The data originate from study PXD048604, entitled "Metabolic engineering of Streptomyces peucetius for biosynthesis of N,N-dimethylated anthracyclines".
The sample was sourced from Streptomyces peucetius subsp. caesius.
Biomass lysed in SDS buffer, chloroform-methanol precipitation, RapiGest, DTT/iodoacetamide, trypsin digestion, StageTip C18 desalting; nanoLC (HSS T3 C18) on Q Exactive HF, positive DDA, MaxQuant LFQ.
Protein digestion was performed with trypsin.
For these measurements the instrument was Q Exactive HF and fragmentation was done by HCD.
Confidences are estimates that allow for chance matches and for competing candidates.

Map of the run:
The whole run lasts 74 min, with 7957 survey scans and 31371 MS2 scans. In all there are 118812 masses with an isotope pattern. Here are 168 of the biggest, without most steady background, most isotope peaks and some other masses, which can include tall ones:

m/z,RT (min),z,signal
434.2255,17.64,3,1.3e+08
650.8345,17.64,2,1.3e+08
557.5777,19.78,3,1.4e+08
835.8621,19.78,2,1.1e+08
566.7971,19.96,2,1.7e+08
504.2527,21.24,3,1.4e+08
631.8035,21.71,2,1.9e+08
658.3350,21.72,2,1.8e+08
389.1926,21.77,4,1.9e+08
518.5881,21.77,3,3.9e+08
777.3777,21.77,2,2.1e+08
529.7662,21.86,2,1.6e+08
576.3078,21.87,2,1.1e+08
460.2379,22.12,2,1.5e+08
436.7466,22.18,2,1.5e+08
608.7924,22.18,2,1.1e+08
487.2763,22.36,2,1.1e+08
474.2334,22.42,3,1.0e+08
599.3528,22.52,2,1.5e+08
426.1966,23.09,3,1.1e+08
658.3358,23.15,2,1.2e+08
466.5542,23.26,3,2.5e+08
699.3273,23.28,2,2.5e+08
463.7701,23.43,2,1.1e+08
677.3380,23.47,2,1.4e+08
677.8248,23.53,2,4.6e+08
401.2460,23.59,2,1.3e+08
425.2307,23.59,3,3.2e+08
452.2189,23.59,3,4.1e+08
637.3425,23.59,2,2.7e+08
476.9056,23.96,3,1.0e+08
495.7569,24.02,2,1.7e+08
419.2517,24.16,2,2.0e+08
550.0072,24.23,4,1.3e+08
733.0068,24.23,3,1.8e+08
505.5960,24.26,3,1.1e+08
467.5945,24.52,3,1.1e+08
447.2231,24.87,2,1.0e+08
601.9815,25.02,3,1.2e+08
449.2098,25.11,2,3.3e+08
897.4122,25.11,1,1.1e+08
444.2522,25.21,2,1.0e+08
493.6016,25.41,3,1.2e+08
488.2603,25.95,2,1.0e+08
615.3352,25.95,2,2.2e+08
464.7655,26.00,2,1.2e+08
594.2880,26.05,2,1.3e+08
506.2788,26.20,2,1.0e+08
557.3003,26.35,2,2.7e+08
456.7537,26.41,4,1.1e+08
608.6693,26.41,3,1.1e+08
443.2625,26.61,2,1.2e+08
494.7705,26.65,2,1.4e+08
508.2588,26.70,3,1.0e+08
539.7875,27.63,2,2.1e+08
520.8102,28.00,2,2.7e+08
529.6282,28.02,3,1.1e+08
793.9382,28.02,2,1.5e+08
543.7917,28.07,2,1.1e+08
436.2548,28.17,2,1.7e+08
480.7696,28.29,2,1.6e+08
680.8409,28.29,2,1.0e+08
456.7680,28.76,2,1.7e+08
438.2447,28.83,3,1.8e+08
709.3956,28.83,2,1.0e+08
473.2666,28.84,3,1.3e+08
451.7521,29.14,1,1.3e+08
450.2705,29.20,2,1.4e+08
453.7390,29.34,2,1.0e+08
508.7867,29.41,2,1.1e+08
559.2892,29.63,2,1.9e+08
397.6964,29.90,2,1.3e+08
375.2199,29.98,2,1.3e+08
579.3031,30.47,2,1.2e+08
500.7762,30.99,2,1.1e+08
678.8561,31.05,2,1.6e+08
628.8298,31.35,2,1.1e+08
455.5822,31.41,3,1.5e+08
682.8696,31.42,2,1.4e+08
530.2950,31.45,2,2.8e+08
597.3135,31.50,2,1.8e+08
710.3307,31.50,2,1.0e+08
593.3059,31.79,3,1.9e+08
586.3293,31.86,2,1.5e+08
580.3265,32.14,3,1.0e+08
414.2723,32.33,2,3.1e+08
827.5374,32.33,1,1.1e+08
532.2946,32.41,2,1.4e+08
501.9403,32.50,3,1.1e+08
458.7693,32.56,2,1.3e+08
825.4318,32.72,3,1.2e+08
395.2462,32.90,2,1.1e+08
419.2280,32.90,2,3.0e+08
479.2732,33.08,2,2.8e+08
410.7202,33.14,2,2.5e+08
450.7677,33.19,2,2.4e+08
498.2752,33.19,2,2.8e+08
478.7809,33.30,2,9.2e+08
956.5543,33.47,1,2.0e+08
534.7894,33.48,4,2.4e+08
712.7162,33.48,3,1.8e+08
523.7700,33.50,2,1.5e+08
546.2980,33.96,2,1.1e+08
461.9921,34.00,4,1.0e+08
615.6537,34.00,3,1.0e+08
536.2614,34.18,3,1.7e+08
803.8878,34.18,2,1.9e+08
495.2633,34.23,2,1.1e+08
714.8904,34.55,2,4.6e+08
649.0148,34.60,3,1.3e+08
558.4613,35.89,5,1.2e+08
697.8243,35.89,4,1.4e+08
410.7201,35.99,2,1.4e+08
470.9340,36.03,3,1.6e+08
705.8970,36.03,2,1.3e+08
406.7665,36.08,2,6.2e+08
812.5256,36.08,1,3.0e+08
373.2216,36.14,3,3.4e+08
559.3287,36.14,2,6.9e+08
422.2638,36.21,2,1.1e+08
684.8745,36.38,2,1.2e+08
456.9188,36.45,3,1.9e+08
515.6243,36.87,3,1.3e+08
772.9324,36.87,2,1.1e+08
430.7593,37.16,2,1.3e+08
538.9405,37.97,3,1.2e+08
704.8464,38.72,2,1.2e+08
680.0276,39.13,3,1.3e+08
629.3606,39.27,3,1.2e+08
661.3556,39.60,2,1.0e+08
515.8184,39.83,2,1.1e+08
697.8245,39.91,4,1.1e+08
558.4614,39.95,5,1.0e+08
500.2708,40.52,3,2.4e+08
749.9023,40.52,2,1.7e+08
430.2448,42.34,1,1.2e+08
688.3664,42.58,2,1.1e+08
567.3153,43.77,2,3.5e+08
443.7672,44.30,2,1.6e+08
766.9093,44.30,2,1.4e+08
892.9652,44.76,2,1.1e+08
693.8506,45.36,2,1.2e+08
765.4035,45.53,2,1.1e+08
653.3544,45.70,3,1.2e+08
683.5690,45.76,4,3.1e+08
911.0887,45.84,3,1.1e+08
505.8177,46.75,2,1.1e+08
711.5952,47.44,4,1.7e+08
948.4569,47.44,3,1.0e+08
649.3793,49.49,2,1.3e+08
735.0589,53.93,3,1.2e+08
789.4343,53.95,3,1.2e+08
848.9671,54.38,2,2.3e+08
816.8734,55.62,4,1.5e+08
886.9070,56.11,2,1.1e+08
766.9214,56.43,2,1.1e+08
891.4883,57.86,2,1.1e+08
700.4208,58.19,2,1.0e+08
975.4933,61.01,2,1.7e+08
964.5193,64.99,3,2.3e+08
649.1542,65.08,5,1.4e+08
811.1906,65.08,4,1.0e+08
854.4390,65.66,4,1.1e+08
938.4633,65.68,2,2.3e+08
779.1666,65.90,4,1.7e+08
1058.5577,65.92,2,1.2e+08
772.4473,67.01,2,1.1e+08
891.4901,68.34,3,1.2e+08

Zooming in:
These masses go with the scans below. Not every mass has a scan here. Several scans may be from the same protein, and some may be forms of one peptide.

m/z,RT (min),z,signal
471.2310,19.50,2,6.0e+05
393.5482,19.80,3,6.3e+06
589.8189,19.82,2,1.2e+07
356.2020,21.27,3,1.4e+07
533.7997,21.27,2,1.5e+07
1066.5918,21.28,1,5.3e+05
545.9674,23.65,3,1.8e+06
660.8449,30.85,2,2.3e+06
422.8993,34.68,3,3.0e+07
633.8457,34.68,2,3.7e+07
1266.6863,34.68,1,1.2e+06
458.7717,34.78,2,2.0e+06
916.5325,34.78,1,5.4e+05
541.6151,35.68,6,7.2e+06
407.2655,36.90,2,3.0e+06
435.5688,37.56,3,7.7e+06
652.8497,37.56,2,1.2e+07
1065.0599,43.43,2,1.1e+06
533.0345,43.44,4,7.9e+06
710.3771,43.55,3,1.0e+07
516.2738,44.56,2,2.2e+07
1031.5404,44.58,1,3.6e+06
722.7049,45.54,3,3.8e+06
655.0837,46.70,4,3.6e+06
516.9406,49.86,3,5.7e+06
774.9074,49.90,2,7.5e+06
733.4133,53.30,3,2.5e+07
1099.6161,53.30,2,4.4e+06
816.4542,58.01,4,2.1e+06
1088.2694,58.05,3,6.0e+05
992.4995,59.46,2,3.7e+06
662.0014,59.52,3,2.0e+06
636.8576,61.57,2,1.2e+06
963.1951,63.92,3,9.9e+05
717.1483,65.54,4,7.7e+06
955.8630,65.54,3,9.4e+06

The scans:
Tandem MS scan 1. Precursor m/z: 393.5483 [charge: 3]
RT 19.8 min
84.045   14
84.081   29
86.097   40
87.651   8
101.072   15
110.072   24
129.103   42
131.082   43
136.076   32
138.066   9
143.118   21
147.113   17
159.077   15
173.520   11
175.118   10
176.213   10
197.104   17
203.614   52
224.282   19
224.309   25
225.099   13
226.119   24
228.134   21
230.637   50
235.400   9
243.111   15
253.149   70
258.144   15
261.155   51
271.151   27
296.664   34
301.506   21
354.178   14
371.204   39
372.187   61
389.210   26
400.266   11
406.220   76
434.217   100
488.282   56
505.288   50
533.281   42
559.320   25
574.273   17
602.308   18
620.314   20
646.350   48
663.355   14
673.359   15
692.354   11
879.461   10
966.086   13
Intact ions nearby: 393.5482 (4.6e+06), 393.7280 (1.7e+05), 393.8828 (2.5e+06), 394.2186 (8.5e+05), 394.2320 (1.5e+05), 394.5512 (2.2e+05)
Labelled peaks: 147.113 y1 +K, 261.155 y2 +N, 131.082 y2²⁺, 389.210 y3 +Q, 488.282 y4 +V, 559.320 y5 +A, 646.350 y6 +S, 271.151 b3 +GRG, 434.217 b4 +Y, 533.281 b5 +V, 620.314 b6 +S, 129.103 y1-H2O, 371.204 y3-H2O, 372.187 y3-NH3, 197.104 b2-NH3, 258.144 b5-H2O²⁺, 602.308 b6-H2O, 406.220 a4, 505.288 a5, 159.077 internal SA, 228.134 internal VQ, 243.111 internal QN, 84.045 imm(Q-NH3), 84.081 imm(K-NH3), 101.072 imm(Q), 136.076 imm(Y)
First choice: GRGYVSAVQNK
ID confidence: 0.99
Alternative assignments: none close
Source protein: DNA-directed RNA polymerase subunit alpha (rpoA, A0ABY6IA33)

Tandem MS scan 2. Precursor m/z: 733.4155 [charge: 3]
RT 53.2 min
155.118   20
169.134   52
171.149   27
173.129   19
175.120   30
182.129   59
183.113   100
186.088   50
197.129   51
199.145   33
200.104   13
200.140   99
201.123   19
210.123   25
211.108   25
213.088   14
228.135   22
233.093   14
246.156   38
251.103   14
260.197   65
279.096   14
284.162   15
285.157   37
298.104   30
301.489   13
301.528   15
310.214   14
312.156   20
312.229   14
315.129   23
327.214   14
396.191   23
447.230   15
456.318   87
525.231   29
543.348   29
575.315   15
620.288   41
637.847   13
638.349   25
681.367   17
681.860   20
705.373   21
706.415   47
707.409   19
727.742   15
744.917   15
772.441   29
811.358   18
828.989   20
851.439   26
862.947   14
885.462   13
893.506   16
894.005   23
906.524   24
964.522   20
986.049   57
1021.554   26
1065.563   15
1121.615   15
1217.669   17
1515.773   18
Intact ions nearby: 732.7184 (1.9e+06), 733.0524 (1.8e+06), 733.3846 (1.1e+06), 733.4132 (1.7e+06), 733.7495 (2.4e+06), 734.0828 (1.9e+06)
Labelled peaks: 260.197 y2 +LK, 456.318 y4 +PV, 543.348 y5 +S, 706.415 y6 +Y, 906.524 y8 +SI, 1021.554 y9 +D, 1217.669 y11 +PV, 772.441 y14²⁺ +GRI, 828.989 y15²⁺ +I, 893.506 y16²⁺ +E, 986.049 y18²⁺ +GQ, 228.135 b2 +QV, 285.157 b3 +G, 210.123 b2-H2O, 211.108 b2-NH3, 396.191 b4-NH3, 525.231 b5-NH3, 851.439 b8-NH3, 964.522 b9-NH3, 637.847 b12-H2O²⁺, 681.367 b13-H2O²⁺, 681.860 b13-NH3²⁺, 862.947 b16-H2O²⁺, 200.140 a2, 727.742 precursor-NH3³⁺, 169.134 internal PV-CO, 173.129 internal SI-CO, 183.113 internal SI-H2O, 186.088 internal GQ, 197.129 internal PV, 201.123 internal SI, 233.093 internal YS-H2O, 251.103 internal YS, 284.162 internal SPV, 310.214 internal IPV, 312.156 internal PVD, 315.129 internal GQE, 327.214 internal IGR, 894.005 y16²⁺ iso1
First choice: QVGQEIGRIPVDSIYSPVLK
ID confidence: 0.99
Alternative assignments: none close
Source protein: DNA-directed RNA polymerase subunit alpha (rpoA, A0ABY6IA33)

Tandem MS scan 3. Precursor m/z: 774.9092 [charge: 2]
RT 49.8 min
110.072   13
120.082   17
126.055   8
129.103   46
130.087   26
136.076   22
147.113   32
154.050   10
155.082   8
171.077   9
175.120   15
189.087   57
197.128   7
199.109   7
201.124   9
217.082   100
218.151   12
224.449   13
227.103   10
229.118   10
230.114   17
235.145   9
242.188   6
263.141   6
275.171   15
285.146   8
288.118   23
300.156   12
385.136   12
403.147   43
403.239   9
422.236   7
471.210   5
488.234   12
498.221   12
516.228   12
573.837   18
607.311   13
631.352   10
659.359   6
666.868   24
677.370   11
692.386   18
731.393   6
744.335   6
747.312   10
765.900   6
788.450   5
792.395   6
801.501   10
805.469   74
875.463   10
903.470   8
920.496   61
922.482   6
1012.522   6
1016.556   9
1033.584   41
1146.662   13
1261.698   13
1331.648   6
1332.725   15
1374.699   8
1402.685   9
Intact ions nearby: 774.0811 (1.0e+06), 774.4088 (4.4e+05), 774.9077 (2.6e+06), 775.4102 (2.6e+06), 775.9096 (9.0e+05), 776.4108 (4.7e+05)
Labelled peaks: 147.113 y1 +K, 218.151 y2 +A, 275.171 y3 +G, 422.236 y4 +F, 692.386 y6 +RN, 805.469 y7 +I, 403.239 y7²⁺, 920.496 y8 +D, 1033.584 y9 +L, 1146.662 y10 +L, 573.837 y10²⁺, 1261.698 y11 +D, 631.352 y11²⁺, 1332.725 y12 +A, 666.868 y12²⁺, 731.393 y13²⁺ +E, 217.082 b2 +SE, 288.118 b3 +A, 403.147 b4 +D, 516.228 b5 +L, 744.335 b7 +LD, 1331.648 b12, 1402.685 b13 +A, 129.103 y1-H2O, 130.087 y1-NH3, 201.124 y2-NH3, 788.450 y7-NH3, 903.470 y8-NH3, 1016.556 y9-NH3, 385.136 b4-H2O, 498.221 b5-H2O, 189.087 a2, 488.234 a5, 1374.699 a13, 765.900 precursor-H2O²⁺, 229.118 internal DL, 300.156 internal ADL, 120.082 imm(F)
First choice: SEADLLDIRNFGAK
ID confidence: 0.99
Alternative assignments: none close
Source protein: DNA-directed RNA polymerase subunit alpha (rpoA, A0ABY6IA33)

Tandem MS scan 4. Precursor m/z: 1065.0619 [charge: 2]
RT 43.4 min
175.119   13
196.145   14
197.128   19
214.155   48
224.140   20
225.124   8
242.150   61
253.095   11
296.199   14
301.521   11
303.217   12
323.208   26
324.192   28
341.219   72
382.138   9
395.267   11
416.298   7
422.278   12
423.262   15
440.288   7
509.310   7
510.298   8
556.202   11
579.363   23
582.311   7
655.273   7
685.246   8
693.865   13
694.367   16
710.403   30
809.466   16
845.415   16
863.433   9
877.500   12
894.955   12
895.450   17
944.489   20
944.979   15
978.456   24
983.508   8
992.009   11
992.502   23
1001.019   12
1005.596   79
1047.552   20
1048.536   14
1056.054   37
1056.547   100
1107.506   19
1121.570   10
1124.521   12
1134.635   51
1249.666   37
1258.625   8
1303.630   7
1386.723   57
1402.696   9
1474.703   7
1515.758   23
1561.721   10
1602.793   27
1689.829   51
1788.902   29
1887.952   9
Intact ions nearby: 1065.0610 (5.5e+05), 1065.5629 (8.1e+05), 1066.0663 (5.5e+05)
Labelled peaks: 303.217 y2 +RK, 416.298 y3 +L, 579.363 y4 +Y, 710.403 y5 +M, 809.466 y6 +V, 1005.596 y8 +PV, 1134.635 y9 +E, 1249.666 y10 +D, 1386.723 y11 +H, 693.865 y11²⁺, 1515.758 y12 +E, 1602.793 y13 +S, 1689.829 y14 +S, 845.415 y14²⁺, 1788.902 y15 +V, 894.955 y15²⁺, 1887.952 y16 +V, 944.489 y16²⁺, 1001.019 y17²⁺ +L, 242.150 b2 +QL, 341.219 b3 +V, 440.288 b4 +V, 1124.521 b10, 992.009 b17²⁺, 224.140 b2-H2O, 225.124 b2-NH3, 323.208 b3-H2O, 324.192 b3-NH3, 422.278 b4-H2O, 423.262 b4-NH3, 509.310 b5-H2O, 510.298 b5-NH3, 863.433 b8-NH3, 978.456 b9-NH3, 1107.506 b10-NH3, 1303.630 b12-NH3, 1402.696 b13-NH3, 214.155 a2, 1056.054 precursor-H2O²⁺, 1056.547 precursor-NH3²⁺, 197.128 internal PV, 253.095 internal HD, 296.199 internal PVV, 382.138 internal EHD, 694.367 y11²⁺ iso1, 895.450 y15²⁺ iso1
First choice: QLVVSSEHDEPVVMYLRK
ID confidence: 0.99
Alternative assignments: none close
Source protein: DNA-directed RNA polymerase subunit alpha (rpoA, A0ABY6IA33)

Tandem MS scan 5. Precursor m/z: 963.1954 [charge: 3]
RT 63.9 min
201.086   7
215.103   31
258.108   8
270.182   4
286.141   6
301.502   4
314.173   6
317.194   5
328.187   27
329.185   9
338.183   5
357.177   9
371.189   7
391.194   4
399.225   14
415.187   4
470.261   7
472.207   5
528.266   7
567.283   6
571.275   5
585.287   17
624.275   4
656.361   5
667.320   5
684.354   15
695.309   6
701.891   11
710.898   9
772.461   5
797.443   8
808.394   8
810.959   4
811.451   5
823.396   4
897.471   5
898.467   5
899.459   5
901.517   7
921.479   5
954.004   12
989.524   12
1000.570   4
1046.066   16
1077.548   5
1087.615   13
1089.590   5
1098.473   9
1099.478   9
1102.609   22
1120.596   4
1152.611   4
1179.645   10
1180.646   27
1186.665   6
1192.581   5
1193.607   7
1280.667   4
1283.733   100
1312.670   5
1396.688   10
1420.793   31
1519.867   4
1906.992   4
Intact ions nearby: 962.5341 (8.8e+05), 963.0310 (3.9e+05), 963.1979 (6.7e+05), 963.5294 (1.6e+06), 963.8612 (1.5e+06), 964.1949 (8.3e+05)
Labelled peaks: 317.194 y3 +AAR, 772.461 y7, 901.517 y8 +E, 1000.570 y9 +V, 1087.615 y10 +S, 1186.665 y11 +V, 1283.733 y12 +P, 1420.793 y13 +H, 710.898 y13²⁺, 1519.867 y14 +V, 810.959 y15²⁺ +T, 1906.992 y18 +NGD, 954.004 y18²⁺, 989.524 y19²⁺ +A, 1046.066 y20²⁺ +L, 1102.609 y21²⁺ +I, 1180.646 y23²⁺ +GV, 215.103 b2 +DV, 328.187 b3 +I, 399.225 b4 +A, 528.266 b5 +E, 585.287 b6 +G, 684.354 b7 +V, 797.443 b8 +I, 1152.611 b12, 701.891 y13-H2O²⁺, 567.283 b6-H2O, 656.361 a7, 201.086 internal AE, 258.108 internal EQ, 270.182 internal GVI, 286.141 internal EGV, 314.173 internal IAE, 338.183 internal TVH, 357.177 internal VEQ
First choice: DVIAEGVILANGDTVHPVSVEQTLLAAR
ID confidence: 0.99
Alternative assignments: none close

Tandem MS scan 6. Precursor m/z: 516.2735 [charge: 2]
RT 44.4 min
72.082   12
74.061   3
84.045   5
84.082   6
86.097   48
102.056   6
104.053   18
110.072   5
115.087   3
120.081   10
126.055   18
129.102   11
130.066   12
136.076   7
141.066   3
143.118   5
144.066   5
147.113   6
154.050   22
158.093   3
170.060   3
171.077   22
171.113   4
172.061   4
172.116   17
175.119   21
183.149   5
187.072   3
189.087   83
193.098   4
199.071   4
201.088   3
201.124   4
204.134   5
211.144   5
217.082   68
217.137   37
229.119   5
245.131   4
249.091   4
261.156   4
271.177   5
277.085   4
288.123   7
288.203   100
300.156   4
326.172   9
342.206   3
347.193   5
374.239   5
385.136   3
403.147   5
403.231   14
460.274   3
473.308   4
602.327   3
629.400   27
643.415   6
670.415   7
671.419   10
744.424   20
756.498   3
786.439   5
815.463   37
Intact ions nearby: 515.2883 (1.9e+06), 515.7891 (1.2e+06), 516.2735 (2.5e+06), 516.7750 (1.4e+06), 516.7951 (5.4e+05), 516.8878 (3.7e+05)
Relative to scan 3, the neutral mass is about 517.27 Da lighter. The peaks in common include scan 3's b2, b3 and b4. Shifted by that mass: scan 3's y6 to 175.119 (y1 here), y7 to 288.203 (y2 here), y8 to 403.231 (y3 here), y10 to 629.400 (y5 here), y11 to 744.424 (y6 here).
Labelled peaks: 175.119 y1 +R, 288.203 y2 +I, 403.231 y3 +D, 629.400 y5 +LL, 744.424 y6 +D, 815.463 y7 +A, 217.082 b2 +SE, 288.123 b3 +A, 403.147 b4 +D, 158.093 y1-NH3, 271.177 y2-NH3, 199.071 b2-H2O, 385.136 b4-H2O, 189.087 a2, 187.072 internal AD, 201.088 internal EA, 201.124 internal DL-CO, 229.119 internal DL, 300.156 internal ADL, 84.045 imm(E-H2O), 86.097 imm(L/I), 102.056 imm(E)
First choice: SEADLLDIR
ID confidence: 0.99
Alternative assignments: none close
Source protein: DNA-directed RNA polymerase subunit alpha (rpoA, A0ABY6IA33)

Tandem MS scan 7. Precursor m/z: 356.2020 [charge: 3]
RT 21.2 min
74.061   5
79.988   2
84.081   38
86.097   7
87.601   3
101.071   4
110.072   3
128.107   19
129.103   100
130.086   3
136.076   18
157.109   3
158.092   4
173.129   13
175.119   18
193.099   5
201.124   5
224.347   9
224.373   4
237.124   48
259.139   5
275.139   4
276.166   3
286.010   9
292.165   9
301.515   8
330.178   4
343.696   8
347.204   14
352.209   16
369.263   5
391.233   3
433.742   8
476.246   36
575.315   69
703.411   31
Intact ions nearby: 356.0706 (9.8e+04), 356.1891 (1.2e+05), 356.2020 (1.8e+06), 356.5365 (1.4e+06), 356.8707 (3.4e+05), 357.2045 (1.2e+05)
Labelled peaks: 175.119 y1 +R, 276.166 y2 +T, 347.204 y3 +A, 476.246 y4 +E, 575.315 y5 +V, 703.411 y6 +K, 352.209 y6²⁺, 433.742 y7²⁺ +Y, 201.124 b2 +VT, 157.109 y1-H2O, 158.092 y1-NH3, 259.139 y2-NH3, 330.178 y3-NH3, 343.696 y6-NH3²⁺, 173.129 a2, 292.165 internal YK, 391.233 internal YKV, 74.061 imm(T), 84.081 imm(K-NH3), 136.076 imm(Y)
First choice: VTYKVEATR
ID confidence: 0.99
Alternative assignments: none close
Source protein: DNA-directed RNA polymerase subunit alpha (rpoA, A0ABY6IA33)

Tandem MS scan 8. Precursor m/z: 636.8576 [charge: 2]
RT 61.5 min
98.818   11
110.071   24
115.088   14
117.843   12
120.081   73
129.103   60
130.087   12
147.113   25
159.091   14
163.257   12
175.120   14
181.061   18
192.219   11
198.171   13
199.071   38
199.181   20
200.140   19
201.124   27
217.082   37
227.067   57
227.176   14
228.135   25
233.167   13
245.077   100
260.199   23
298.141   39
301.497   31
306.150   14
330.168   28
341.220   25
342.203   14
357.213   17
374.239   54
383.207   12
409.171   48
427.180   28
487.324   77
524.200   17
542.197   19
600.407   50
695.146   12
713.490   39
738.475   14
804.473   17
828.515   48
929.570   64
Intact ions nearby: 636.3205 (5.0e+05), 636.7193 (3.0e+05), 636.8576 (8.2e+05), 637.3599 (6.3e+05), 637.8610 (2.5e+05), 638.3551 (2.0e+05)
Labelled peaks: 147.113 y1 +K, 260.199 y2 +I, 374.239 y3 +N, 487.324 y4 +L, 600.407 y5 +I, 713.490 y6 +L, 828.515 y7 +D, 929.570 y8 +T, 245.077 b2 +ED, 129.103 y1-H2O, 130.087 y1-NH3, 357.213 y3-NH3, 227.067 b2-H2O, 427.180 b4-H2O, 217.082 a2, 199.181 internal LI-CO, 200.140 internal LN-CO, 201.124 internal VT, 227.176 internal LI, 228.135 internal LN, 330.168 internal TDL, 341.220 internal ILN, 342.203 internal DLI
First choice: EDVTDLILNIK
ID confidence: 0.99
Alternative assignments: none close
Source protein: DNA-directed RNA polymerase subunit alpha (rpoA, A0ABY6IA33)

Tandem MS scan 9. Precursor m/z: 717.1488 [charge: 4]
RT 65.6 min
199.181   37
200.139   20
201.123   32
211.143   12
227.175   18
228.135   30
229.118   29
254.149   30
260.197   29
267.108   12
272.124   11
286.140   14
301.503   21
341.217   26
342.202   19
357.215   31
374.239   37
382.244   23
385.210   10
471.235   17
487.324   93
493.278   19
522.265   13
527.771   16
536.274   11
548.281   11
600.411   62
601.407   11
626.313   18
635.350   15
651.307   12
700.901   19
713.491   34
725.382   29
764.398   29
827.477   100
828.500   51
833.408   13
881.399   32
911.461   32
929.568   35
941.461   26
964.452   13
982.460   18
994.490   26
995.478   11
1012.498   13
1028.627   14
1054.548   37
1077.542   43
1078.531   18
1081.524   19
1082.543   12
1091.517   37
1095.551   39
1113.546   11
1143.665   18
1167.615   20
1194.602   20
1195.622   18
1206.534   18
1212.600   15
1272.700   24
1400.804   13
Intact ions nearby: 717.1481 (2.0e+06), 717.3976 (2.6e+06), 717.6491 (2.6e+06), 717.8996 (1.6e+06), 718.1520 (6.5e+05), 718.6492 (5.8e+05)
Against scan 8, this peptide measures about 1592.87 Da heavier. Shared peaks include scan 8's y2, y3, y4, y5, y6 and y8.
Labelled peaks: 260.197 y2 +IK, 374.239 y3 +N, 487.324 y4 +L, 600.411 y5 +I, 713.491 y6 +L, 929.568 y8 +TD, 1028.627 y9 +V, 1143.665 y10 +D, 1272.700 y11 +E, 1400.804 y12 +K, 700.901 y12²⁺, 827.477 y15²⁺ +PGV, 229.118 b2 +ID, 286.140 b3 +G, 385.210 b4 +V, 635.350 b6 +LH, 764.398 b7 +E, 911.461 b8 +F, 1012.498 b9 +T, 1113.546 b10 +T, 357.215 y3-NH3, 994.490 b9-H2O, 1095.551 b10-H2O, 548.281 b10-H2O²⁺, 1194.602 b11-H2O, 201.123 a2, 199.181 internal LI-CO, 200.139 internal LN-CO, 227.175 internal LI, 228.135 internal LN, 254.149 internal VPG, 267.108 internal HE, 272.124 internal DGV, 341.217 internal ILN, 342.202 internal DLI, 382.244 internal PGVK, 626.313 internal PGVKED
First choice: IDGVLHEFTTVPGVKEDVTDLILNIK
ID confidence: 0.99
Alternative assignments: none close
Source protein: DNA-directed RNA polymerase subunit alpha (rpoA, A0ABY6IA33)

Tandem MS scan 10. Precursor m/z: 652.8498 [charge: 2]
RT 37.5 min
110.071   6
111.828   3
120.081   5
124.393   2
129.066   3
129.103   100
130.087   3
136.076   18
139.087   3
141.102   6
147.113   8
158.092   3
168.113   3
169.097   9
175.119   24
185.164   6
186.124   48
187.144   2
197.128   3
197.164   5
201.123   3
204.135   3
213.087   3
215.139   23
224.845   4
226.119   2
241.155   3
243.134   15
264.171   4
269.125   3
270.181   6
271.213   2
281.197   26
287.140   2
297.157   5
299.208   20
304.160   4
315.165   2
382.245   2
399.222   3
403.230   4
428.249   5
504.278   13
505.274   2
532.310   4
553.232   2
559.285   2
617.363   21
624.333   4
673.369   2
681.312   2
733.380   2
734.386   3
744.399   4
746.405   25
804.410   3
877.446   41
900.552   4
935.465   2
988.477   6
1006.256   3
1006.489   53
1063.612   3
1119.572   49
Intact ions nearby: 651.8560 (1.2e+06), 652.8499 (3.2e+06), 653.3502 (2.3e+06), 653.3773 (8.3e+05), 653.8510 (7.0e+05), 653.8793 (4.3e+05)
Labelled peaks: 175.119 y1 +R, 304.160 y2 +E, 403.230 y3 +V, 504.278 y4 +T, 617.363 y5 +L, 746.405 y6 +E, 877.446 y7 +M, 1006.489 y8 +E, 1119.572 y9 +L, 624.333 y10²⁺ +K, 186.124 b2 +GK, 299.208 b3 +L, 428.249 b4 +E, 158.092 y1-NH3, 988.477 y8-H2O, 168.113 b2-H2O, 169.097 b2-NH3, 281.197 b3-H2O, 271.213 a3, 187.144 internal LT-CO, 197.128 internal LT-H2O, 201.123 internal TV, 215.139 internal LT, 243.134 internal LE
First choice: GKLEMELTVER
ID confidence: 0.99
Alternative assignments: none close
Source protein: DNA-directed RNA polymerase subunit alpha (rpoA, A0ABY6IA33)

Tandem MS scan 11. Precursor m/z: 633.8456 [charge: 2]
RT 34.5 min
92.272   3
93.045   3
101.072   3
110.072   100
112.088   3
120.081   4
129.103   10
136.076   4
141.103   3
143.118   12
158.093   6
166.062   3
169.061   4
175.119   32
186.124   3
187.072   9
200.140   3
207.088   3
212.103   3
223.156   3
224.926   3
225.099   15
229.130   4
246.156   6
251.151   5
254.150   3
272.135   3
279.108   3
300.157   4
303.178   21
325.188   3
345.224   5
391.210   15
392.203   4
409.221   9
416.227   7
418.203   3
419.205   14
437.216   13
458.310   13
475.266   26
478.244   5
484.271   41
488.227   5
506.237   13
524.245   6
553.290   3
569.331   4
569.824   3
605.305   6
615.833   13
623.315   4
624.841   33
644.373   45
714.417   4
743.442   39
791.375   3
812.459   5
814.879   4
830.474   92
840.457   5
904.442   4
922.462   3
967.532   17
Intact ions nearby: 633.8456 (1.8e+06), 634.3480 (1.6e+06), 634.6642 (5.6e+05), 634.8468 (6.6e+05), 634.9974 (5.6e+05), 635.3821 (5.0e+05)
Labelled peaks: 175.119 y1 +R, 246.156 y2 +A, 345.224 y3 +V, 458.310 y4 +L, 644.373 y6 +GE, 743.442 y7 +V, 830.474 y8 +S, 967.532 y9 +H, 484.271 y9²⁺, 187.072 b2 +EG, 300.157 b3 +I, 437.216 b4 +H, 524.245 b5 +S, 623.315 b6 +V, 922.462 b9 +GEL, 158.093 y1-NH3, 229.130 y2-NH3, 812.459 y8-H2O, 475.266 y9-H2O²⁺, 169.061 b2-H2O, 419.205 b4-H2O, 506.237 b5-H2O, 605.305 b6-H2O, 791.375 b8-H2O, 409.221 a4, 624.841 precursor-H2O²⁺, 207.088 internal HS-H2O, 223.156 internal IH-CO, 225.099 internal HS, 251.151 internal IH, 110.072 imm(H), 112.088 imm(R-NH3)
First choice: EGIHSVGELVAR
ID confidence: 0.99
Alternative assignments: none close
Source protein: DNA-directed RNA polymerase subunit alpha (rpoA, A0ABY6IA33)

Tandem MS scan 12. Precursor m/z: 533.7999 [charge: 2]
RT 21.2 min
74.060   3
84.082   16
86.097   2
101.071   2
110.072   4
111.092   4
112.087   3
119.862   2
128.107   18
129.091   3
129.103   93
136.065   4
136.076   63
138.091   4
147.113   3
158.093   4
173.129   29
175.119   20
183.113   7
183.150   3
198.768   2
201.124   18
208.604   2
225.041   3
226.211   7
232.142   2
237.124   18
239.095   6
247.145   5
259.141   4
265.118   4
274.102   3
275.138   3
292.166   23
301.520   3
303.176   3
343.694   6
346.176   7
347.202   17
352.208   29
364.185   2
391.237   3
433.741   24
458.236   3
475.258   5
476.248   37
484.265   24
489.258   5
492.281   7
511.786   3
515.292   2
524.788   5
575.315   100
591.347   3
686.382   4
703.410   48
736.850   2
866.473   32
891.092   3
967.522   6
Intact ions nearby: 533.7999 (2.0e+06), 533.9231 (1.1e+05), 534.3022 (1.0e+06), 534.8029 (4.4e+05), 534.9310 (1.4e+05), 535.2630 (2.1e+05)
The same neutral mass as scan 7, at another charge and at about the same time. Shared peaks include that scan's b2, y1, y3, y4, y5, y6, y6²⁺ and y7²⁺.
Labelled peaks: 175.119 y1 +R, 347.202 y3 +AT, 476.248 y4 +E, 575.315 y5 +V, 703.410 y6 +K, 352.208 y6²⁺, 866.473 y7 +Y, 433.741 y7²⁺, 967.522 y8 +T, 484.265 y8²⁺, 201.124 b2 +VT, 364.185 b3 +Y, 492.281 b4 +K, 591.347 b5 +V, 158.093 y1-NH3, 259.141 y2-NH3, 458.236 y4-H2O, 686.382 y6-NH3, 343.694 y6-NH3²⁺, 183.113 b2-H2O, 346.176 b3-H2O, 475.258 b4-NH3, 173.129 a2, 524.788 precursor-H2O²⁺, 237.124 internal TY-CO, 265.118 internal TY, 292.166 internal YK, 391.237 internal YKV, 74.060 imm(T), 84.082 imm(K-NH3), 112.087 imm(R-NH3), 136.076 imm(Y)
First choice: VTYKVEATR
ID confidence: 0.99
Alternative assignments: none close
Source protein: DNA-directed RNA polymerase subunit alpha (rpoA, A0ABY6IA33)

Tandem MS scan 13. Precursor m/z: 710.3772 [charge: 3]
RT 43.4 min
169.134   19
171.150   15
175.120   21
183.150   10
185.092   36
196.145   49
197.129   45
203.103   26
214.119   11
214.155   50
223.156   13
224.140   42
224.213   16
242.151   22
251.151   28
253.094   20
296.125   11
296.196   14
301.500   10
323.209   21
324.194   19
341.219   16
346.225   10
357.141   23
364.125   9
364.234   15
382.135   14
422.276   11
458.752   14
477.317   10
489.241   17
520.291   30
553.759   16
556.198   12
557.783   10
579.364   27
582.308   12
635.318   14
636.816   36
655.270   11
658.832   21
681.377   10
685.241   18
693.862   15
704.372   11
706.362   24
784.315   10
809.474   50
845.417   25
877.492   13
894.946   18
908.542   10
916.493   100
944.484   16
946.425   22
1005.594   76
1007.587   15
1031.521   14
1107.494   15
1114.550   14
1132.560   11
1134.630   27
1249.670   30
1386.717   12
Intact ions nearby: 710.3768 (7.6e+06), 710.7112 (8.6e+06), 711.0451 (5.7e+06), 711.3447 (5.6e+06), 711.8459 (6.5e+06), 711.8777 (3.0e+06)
The same neutral mass as scan 4, in a different charge state and at about the same time. Recurring here: scan 4's y8, y9, y10, y11, y11²⁺, y14²⁺, y15²⁺ and y16²⁺.
Labelled peaks: 579.364 y4, 809.474 y6 +VM, 908.542 y7 +V, 1005.594 y8 +P, 1134.630 y9 +E, 1249.670 y10 +D, 1386.717 y11 +H, 693.862 y11²⁺, 845.417 y14²⁺ +SSE, 894.946 y15²⁺ +V, 944.484 y16²⁺ +V, 242.151 b2 +QL, 341.219 b3 +V, 224.140 b2-H2O, 323.209 b3-H2O, 324.194 b3-NH3, 422.276 b4-H2O, 489.241 b9-H2O²⁺, 1107.494 b10-NH3, 553.759 b10-H2O²⁺, 214.155 a2, 704.372 precursor-H2O³⁺, 296.196 internal PVV, 364.125 internal EHD-H2O, 382.135 internal EHD
First choice: QLVVSSEHDEPVVMYLRK
ID confidence: 0.99
Alternative assignments: none close
Source protein: DNA-directed RNA polymerase subunit alpha (rpoA, A0ABY6IA33)

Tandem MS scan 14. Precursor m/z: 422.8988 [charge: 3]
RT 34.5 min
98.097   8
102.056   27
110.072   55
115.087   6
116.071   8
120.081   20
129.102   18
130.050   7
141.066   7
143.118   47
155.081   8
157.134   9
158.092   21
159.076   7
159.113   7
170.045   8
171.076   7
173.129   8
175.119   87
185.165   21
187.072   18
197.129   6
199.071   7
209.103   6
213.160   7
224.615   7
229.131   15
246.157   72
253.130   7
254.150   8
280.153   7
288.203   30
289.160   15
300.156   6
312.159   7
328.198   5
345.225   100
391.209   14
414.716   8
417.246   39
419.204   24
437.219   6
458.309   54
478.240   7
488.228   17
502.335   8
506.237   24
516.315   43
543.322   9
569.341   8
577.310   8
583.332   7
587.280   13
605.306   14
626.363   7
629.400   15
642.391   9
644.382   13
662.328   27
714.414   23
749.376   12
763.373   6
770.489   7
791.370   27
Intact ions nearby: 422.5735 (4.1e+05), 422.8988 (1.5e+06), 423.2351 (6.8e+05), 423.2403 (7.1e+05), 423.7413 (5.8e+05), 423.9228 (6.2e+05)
Same neutral mass as scan 11, in a different charge state and at about the same time. Shared peaks include scan 11's b2, b3, b4, y1, y2, y3 and y4.
Labelled peaks: 175.119 y1 +R, 246.157 y2 +A, 345.225 y3 +V, 458.309 y4 +L, 187.072 b2 +EG, 300.156 b3 +I, 437.219 b4 +H, 312.159 b6²⁺ +SV, 158.092 y1-NH3, 229.131 y2-NH3, 328.198 y3-NH3, 569.341 y5-H2O, 626.363 y6-H2O, 419.204 b4-H2O, 506.237 b5-H2O, 605.306 b6-H2O, 662.328 b7-H2O, 791.370 b8-H2O, 102.056 a1, 159.076 a2, 185.165 internal LV-CO, 213.160 internal LV, 110.072 imm(H)
First choice: EGIHSVGELVAR
ID confidence: 0.99
Alternative assignments: none close
Source protein: DNA-directed RNA polymerase subunit alpha (rpoA, A0ABY6IA33)

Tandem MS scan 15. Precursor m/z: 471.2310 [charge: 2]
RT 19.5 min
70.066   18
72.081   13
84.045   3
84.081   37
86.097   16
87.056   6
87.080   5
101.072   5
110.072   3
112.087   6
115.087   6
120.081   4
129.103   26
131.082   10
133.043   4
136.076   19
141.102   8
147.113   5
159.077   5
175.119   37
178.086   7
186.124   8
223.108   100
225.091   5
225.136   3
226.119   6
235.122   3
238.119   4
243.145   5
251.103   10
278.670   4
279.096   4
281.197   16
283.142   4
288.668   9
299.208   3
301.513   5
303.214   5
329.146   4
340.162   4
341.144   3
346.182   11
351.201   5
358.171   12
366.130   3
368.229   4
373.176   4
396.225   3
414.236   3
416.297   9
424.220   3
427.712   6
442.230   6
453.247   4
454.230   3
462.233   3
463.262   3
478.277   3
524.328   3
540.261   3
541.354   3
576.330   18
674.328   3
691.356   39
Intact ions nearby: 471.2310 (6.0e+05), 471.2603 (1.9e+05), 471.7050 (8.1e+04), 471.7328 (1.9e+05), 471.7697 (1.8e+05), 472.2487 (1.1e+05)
Labelled peaks: 175.119 y1 +R, 303.214 y2 +K, 416.297 y3 +L, 576.330 y4 +C(+57.02), 288.668 y4²⁺, 691.356 y5 +N(+0.98), 346.182 y5²⁺, 427.712 y6²⁺ +Y, 251.103 b2 +SY, 366.130 b3 +N(+0.98), 674.328 y5-NH3, 223.108 a2, 279.096 internal YN(+0.98), 84.081 imm(K-NH3), 86.097 imm(L/I), 112.087 imm(R-NH3), 133.043 imm(C(cam)), 136.076 imm(Y)
First choice: SYN(+0.98)C(+57.02)LKR
ID confidence: 0.99
Alternative assignments: none close
Source protein: DNA-directed RNA polymerase subunit alpha (rpoA, A0ABY6IA33)

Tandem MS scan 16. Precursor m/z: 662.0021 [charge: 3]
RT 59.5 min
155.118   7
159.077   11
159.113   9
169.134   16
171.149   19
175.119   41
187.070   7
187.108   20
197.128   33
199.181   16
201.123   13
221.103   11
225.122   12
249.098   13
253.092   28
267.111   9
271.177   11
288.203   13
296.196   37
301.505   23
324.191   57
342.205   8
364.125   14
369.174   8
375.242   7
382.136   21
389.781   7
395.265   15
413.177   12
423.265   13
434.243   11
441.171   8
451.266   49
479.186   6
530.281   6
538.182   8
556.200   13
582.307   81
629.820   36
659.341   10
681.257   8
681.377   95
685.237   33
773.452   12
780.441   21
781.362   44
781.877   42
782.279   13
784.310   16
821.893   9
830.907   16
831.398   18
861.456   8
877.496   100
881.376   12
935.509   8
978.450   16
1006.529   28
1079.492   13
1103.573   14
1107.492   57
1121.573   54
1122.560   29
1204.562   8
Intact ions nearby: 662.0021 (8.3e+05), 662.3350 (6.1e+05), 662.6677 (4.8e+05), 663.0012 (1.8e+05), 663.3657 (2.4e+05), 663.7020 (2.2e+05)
Labelled peaks: 175.119 y1 +R, 288.203 y2 +L, 451.266 y3 +Y, 582.307 y4 +M, 681.377 y5 +V, 780.441 y6 +V, 877.496 y7 +P, 1006.529 y8 +E, 1121.573 y9 +D, 629.820 y10²⁺ +H, 781.362 y13²⁺ +SSE, 830.907 y14²⁺ +V, 225.122 b2 +(-17.03)-QL, 324.191 b3 +V, 423.265 b4 +V, 978.450 b9, 1107.492 b10 +E, 1204.562 b11 +P, 271.177 y2-NH3, 434.243 y3-NH3, 1103.573 y9-H2O, 821.893 y14-H2O²⁺, 197.128 a2, 296.196 a3, 395.265 a4, 159.113 internal VS-CO, 187.108 internal VS, 249.098 internal EH-H2O, 253.092 internal HD, 267.111 internal EH, 364.125 internal EHD-H2O, 382.136 internal EHD, 441.171 internal SSEH, 479.186 internal HDEP
First choice: (-17.03)-QLVVSSEHDEPVVMYLR
ID confidence: 0.99
Alternative assignments: none close
Source protein: DNA-directed RNA polymerase subunit alpha (rpoA, A0ABY6IA33)

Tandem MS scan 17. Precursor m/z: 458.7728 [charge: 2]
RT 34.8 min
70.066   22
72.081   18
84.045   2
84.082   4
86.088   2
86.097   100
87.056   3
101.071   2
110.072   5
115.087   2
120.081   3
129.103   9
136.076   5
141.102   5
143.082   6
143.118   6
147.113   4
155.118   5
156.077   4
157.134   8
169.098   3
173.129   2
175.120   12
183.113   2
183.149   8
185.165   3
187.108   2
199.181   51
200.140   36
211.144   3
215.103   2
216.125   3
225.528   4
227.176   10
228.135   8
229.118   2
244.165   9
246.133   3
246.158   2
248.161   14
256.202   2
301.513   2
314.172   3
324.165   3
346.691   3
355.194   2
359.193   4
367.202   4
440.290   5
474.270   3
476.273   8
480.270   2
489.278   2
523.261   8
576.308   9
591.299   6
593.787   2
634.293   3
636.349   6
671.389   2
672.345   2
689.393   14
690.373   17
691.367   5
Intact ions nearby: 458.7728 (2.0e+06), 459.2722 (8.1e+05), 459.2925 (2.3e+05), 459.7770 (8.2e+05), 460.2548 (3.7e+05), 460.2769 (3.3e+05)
Labelled peaks: 147.113 y1 +K, 248.161 y2 +T, 476.273 y4 +VE, 591.299 y5 +D, 690.373 y6 +V, 227.176 b2 +LI, 129.103 y1-H2O, 359.193 y3-H2O, 199.181 a2, 187.108 internal VD-CO, 215.103 internal VD, 229.118 internal VE, 314.172 internal VDV, 72.081 imm(V), 84.045 imm(E-H2O), 84.082 imm(K-NH3), 86.097 imm(L/I)
First choice: LIVDVETK
ID confidence: 0.99
Alternative assignments: none close
Source protein: DNA-directed RNA polymerase subunit alpha (rpoA, A0ABY6IA33)

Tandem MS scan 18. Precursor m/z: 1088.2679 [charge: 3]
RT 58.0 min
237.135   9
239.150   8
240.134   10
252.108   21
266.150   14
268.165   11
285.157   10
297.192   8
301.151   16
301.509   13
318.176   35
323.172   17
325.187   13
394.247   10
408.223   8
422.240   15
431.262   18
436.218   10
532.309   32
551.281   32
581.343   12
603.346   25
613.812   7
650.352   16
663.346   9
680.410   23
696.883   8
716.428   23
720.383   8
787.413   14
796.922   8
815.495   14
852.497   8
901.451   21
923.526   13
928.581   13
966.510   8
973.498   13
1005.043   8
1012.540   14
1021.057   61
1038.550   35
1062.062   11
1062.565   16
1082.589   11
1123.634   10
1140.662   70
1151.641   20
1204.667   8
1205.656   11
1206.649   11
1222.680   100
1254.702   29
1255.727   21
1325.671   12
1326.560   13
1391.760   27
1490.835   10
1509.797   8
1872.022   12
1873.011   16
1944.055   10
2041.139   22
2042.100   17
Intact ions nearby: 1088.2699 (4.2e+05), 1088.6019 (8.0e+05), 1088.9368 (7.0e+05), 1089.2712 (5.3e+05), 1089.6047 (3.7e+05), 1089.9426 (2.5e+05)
Labelled peaks: 318.176 y3 +NGK, 431.262 y4 +L, 532.309 y5 +T, 603.346 y6 +A, 716.428 y7 +L, 815.495 y8 +V, 928.581 y9 +L, 1140.662 y11 +PD, 1254.702 y12 +N, 1391.760 y13 +H, 1490.835 y14 +V, 1944.055 y19, 1021.057 y20²⁺ +P, 581.343 b6, 680.410 b7 +V, 852.497 b9 +TA, 923.526 b10 +A, 1038.550 b11 +D, 1151.641 b12 +I, 1222.680 b13 +A, 1872.022 b20, 1005.043 b21²⁺ +H, 1062.062 b22²⁺ +N, 301.151 y3-NH3, 1123.634 y11-NH3, 1012.540 y20-NH3²⁺, 239.150 b2-H2O, 240.134 b2-NH3, 1204.667 b13-H2O, 1205.656 b13-NH3, 1082.589 precursor-NH3³⁺, 237.135 internal VH, 252.108 internal HN, 266.150 internal APP, 268.165 internal PGL, 285.157 internal LNG, 323.172 internal PPAG, 325.187 internal GPGL, 422.240 internal PPAGV, 551.281 internal PPAGVE, 1062.565 b22²⁺ iso1, 1206.649 b13-NH3 iso1, 1873.011 b20 iso1
First choice: KQGPGLVTAADIAPPAGVEVHNPDLVLATLNGK
ID confidence: 0.99
Alternative assignments: none close
Source protein: DNA-directed RNA polymerase subunit alpha (rpoA, A0ABY6IA33)

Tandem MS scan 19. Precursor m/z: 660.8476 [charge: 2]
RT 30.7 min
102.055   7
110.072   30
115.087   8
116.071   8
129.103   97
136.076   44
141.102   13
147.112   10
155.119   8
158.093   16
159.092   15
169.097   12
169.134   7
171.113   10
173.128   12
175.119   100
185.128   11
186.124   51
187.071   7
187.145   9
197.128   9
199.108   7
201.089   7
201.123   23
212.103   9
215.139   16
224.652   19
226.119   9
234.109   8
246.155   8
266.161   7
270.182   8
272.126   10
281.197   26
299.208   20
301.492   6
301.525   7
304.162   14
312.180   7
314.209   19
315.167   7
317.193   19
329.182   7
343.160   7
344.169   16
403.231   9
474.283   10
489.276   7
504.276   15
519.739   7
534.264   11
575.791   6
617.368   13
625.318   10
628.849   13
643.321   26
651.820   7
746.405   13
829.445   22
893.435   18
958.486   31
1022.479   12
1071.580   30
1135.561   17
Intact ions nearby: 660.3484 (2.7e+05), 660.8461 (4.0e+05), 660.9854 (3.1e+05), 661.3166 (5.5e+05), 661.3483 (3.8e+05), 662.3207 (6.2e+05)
Compared with scan 10, the neutral mass is about 16.00 Da heavier. Recurring here: scan 10's b2, b3, y1, y2, y3, y4, y5 and y6. Moved by the same mass: that scan's y7 to 893.435, y8 to 1022.479, y9 to 1135.561.
Labelled peaks: 175.119 y1 +R, 304.162 y2 +E, 403.231 y3 +V, 504.276 y4 +T, 617.368 y5 +L, 746.405 y6 +E, 893.435 y7 +M(+15.99), 1022.479 y8 +E, 1135.561 y9 +L, 186.124 b2 +GK, 299.208 b3 +L, 158.093 y1-NH3, 829.445 y7-CH4SO, 958.486 y8-CH4SO, 169.097 b2-NH3, 281.197 b3-H2O, 628.849 precursor-CH4SO²⁺, 314.209 internal LTV, 102.055 imm(E)
First choice: GKLEM(+15.99)ELTVER
ID confidence: 0.99
Alternative assignments: none close
Source protein: DNA-directed RNA polymerase subunit alpha (rpoA, A0ABY6IA33)

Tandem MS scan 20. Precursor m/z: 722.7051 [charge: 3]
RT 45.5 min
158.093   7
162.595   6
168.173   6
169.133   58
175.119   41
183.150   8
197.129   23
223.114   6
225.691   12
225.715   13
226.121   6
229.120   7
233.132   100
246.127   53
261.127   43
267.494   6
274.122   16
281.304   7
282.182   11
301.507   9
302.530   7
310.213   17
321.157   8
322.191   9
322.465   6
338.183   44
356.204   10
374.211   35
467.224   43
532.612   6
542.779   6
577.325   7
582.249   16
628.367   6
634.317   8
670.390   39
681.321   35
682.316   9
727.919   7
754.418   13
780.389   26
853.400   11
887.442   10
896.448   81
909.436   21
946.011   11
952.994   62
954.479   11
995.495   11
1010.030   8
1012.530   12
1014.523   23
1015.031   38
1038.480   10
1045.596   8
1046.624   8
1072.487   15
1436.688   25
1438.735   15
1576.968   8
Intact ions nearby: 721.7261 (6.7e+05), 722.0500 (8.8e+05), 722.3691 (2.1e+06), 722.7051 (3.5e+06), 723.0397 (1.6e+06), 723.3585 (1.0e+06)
Labelled peaks: 175.119 y1 +R, 338.183 y2 +Y, 467.224 y3 +E, 582.249 y4 +D, 681.321 y5 +V, 780.389 y6 +V, 909.436 y7 +E, 1038.480 y8 +E, 1436.688 y12, 896.448 y15²⁺ +AQR, 952.994 y16²⁺ +I, 261.127 b2 +M(+15.99)L, 374.211 b3 +I, 158.093 y1-NH3, 321.157 y2-NH3, 887.442 y15-H2O²⁺, 197.129 b2-CH4SO, 310.213 b3-CH4SO, 356.204 b3-H2O, 233.132 a2, 229.120 internal EV
First choice: M(+15.99)LIAQRPSLTEEVVDEYR picked at isotope +1
ID confidence: 0.99
Alternative assignments: none close
Source protein: DNA-directed RNA polymerase subunit alpha (rpoA, A0ABY6IA33)

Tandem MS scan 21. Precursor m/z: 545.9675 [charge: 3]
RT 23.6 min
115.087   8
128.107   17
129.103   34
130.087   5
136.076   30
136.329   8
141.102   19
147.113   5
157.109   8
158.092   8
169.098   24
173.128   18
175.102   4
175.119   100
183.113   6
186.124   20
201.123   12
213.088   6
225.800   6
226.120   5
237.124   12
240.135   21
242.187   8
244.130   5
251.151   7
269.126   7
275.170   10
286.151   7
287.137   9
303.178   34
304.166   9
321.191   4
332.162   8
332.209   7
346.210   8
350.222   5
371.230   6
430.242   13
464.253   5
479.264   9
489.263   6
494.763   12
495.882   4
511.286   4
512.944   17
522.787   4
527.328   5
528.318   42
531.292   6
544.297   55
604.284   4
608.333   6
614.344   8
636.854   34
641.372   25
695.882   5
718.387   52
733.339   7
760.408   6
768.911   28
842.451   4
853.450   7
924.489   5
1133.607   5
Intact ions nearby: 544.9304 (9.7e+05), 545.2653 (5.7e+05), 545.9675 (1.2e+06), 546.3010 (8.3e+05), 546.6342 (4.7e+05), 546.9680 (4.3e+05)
Against scan 12, this peptide measures about 569.30 Da heavier. Recurring here: that scan's b2 and y1. Moved by the same mass, divided by the ion's charge: scan 12's y6²⁺ to 636.854 (y10²⁺ here), y7²⁺ to 718.387 (y11²⁺ here), y8²⁺ to 768.911 (y12²⁺ here).
Labelled peaks: 175.119 y1 +R, 303.178 y2 +Q, 531.292 y4 +VE, 430.242 y7²⁺ +ATR, 494.763 y8²⁺ +E, 544.297 y9²⁺ +V, 636.854 y10²⁺ +K(+57.02), 718.387 y11²⁺ +Y, 479.264 y11³⁺, 768.911 y12²⁺ +T, 512.944 y12³⁺, 201.123 b2 +VT, 157.109 y1-H2O, 158.092 y1-NH3, 286.151 y2-NH3, 842.451 y7-NH3, 183.113 b2-H2O, 173.128 a2, 136.076 imm(Y)
First choice: VTYK(+57.02)VEATRVEQR
ID confidence: 0.75
Alternative assignments: none close
Source protein: DNA-directed RNA polymerase subunit alpha (rpoA, A0ABY6IA33), if the peptide is right

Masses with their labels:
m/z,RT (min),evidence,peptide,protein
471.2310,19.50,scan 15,SYN(+0.98)C(+57.02)LKR,rpoA
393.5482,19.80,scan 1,GRGYVSAVQNK,rpoA
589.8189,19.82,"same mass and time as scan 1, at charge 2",GRGYVSAVQNK,rpoA
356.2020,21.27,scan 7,VTYKVEATR,rpoA
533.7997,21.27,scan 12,VTYKVEATR,rpoA
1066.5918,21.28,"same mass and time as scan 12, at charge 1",VTYKVEATR,rpoA
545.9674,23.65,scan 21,VTYK(+57.02)VEATRVEQR (uncertain),"rpoA, if the peptide is right"
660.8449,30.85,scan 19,GKLEM(+15.99)ELTVER,rpoA
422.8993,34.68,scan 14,EGIHSVGELVAR,rpoA
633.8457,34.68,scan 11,EGIHSVGELVAR,rpoA
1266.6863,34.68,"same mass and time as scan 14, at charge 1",EGIHSVGELVAR,rpoA
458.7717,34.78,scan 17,LIVDVETK,rpoA
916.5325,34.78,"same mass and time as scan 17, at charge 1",LIVDVETK,rpoA
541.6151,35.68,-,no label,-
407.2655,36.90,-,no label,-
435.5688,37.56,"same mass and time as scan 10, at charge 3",GKLEMELTVER,rpoA
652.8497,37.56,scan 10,GKLEMELTVER,rpoA
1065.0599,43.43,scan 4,QLVVSSEHDEPVVMYLRK,rpoA
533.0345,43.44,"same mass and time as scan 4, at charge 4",QLVVSSEHDEPVVMYLRK,rpoA
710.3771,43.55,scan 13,QLVVSSEHDEPVVMYLRK,rpoA
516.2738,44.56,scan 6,SEADLLDIR,rpoA
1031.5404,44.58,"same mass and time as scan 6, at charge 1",SEADLLDIR,rpoA
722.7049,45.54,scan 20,M(+15.99)LIAQRPSLTEEVVDEYR picked at isotope +1,rpoA
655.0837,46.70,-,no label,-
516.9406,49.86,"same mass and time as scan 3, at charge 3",SEADLLDIRNFGAK,rpoA
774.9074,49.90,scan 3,SEADLLDIRNFGAK,rpoA
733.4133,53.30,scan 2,QVGQEIGRIPVDSIYSPVLK,rpoA
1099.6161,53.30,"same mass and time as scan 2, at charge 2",QVGQEIGRIPVDSIYSPVLK,rpoA
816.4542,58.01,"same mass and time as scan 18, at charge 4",KQGPGLVTAADIAPPAGVEVHNPDLVLATLNGK,rpoA
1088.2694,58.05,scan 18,KQGPGLVTAADIAPPAGVEVHNPDLVLATLNGK,rpoA
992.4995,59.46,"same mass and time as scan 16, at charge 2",(-17.03)-QLVVSSEHDEPVVMYLR,rpoA
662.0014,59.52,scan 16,(-17.03)-QLVVSSEHDEPVVMYLR,rpoA
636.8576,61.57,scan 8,EDVTDLILNIK,rpoA
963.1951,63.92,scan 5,DVIAEGVILANGDTVHPVSVEQTLLAAR,-
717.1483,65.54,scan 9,IDGVLHEFTTVPGVKEDVTDLILNIK,rpoA
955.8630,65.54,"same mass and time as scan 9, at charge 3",IDGVLHEFTTVPGVKEDVTDLILNIK,rpoA

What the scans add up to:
- Scans 1, 2, 3, 4, 6, 7, 8, 9, 10, 11, 12, 13, 14, 15, 16, 17, 18, 19 and 20: 15 peptides of DNA-directed RNA polymerase subunit alpha (rpoA, A0ABY6IA33). These scans cover residues 1-18, 56-182, 192-199 and 260-292 of its 340 residues. Scan 21 may belong here too.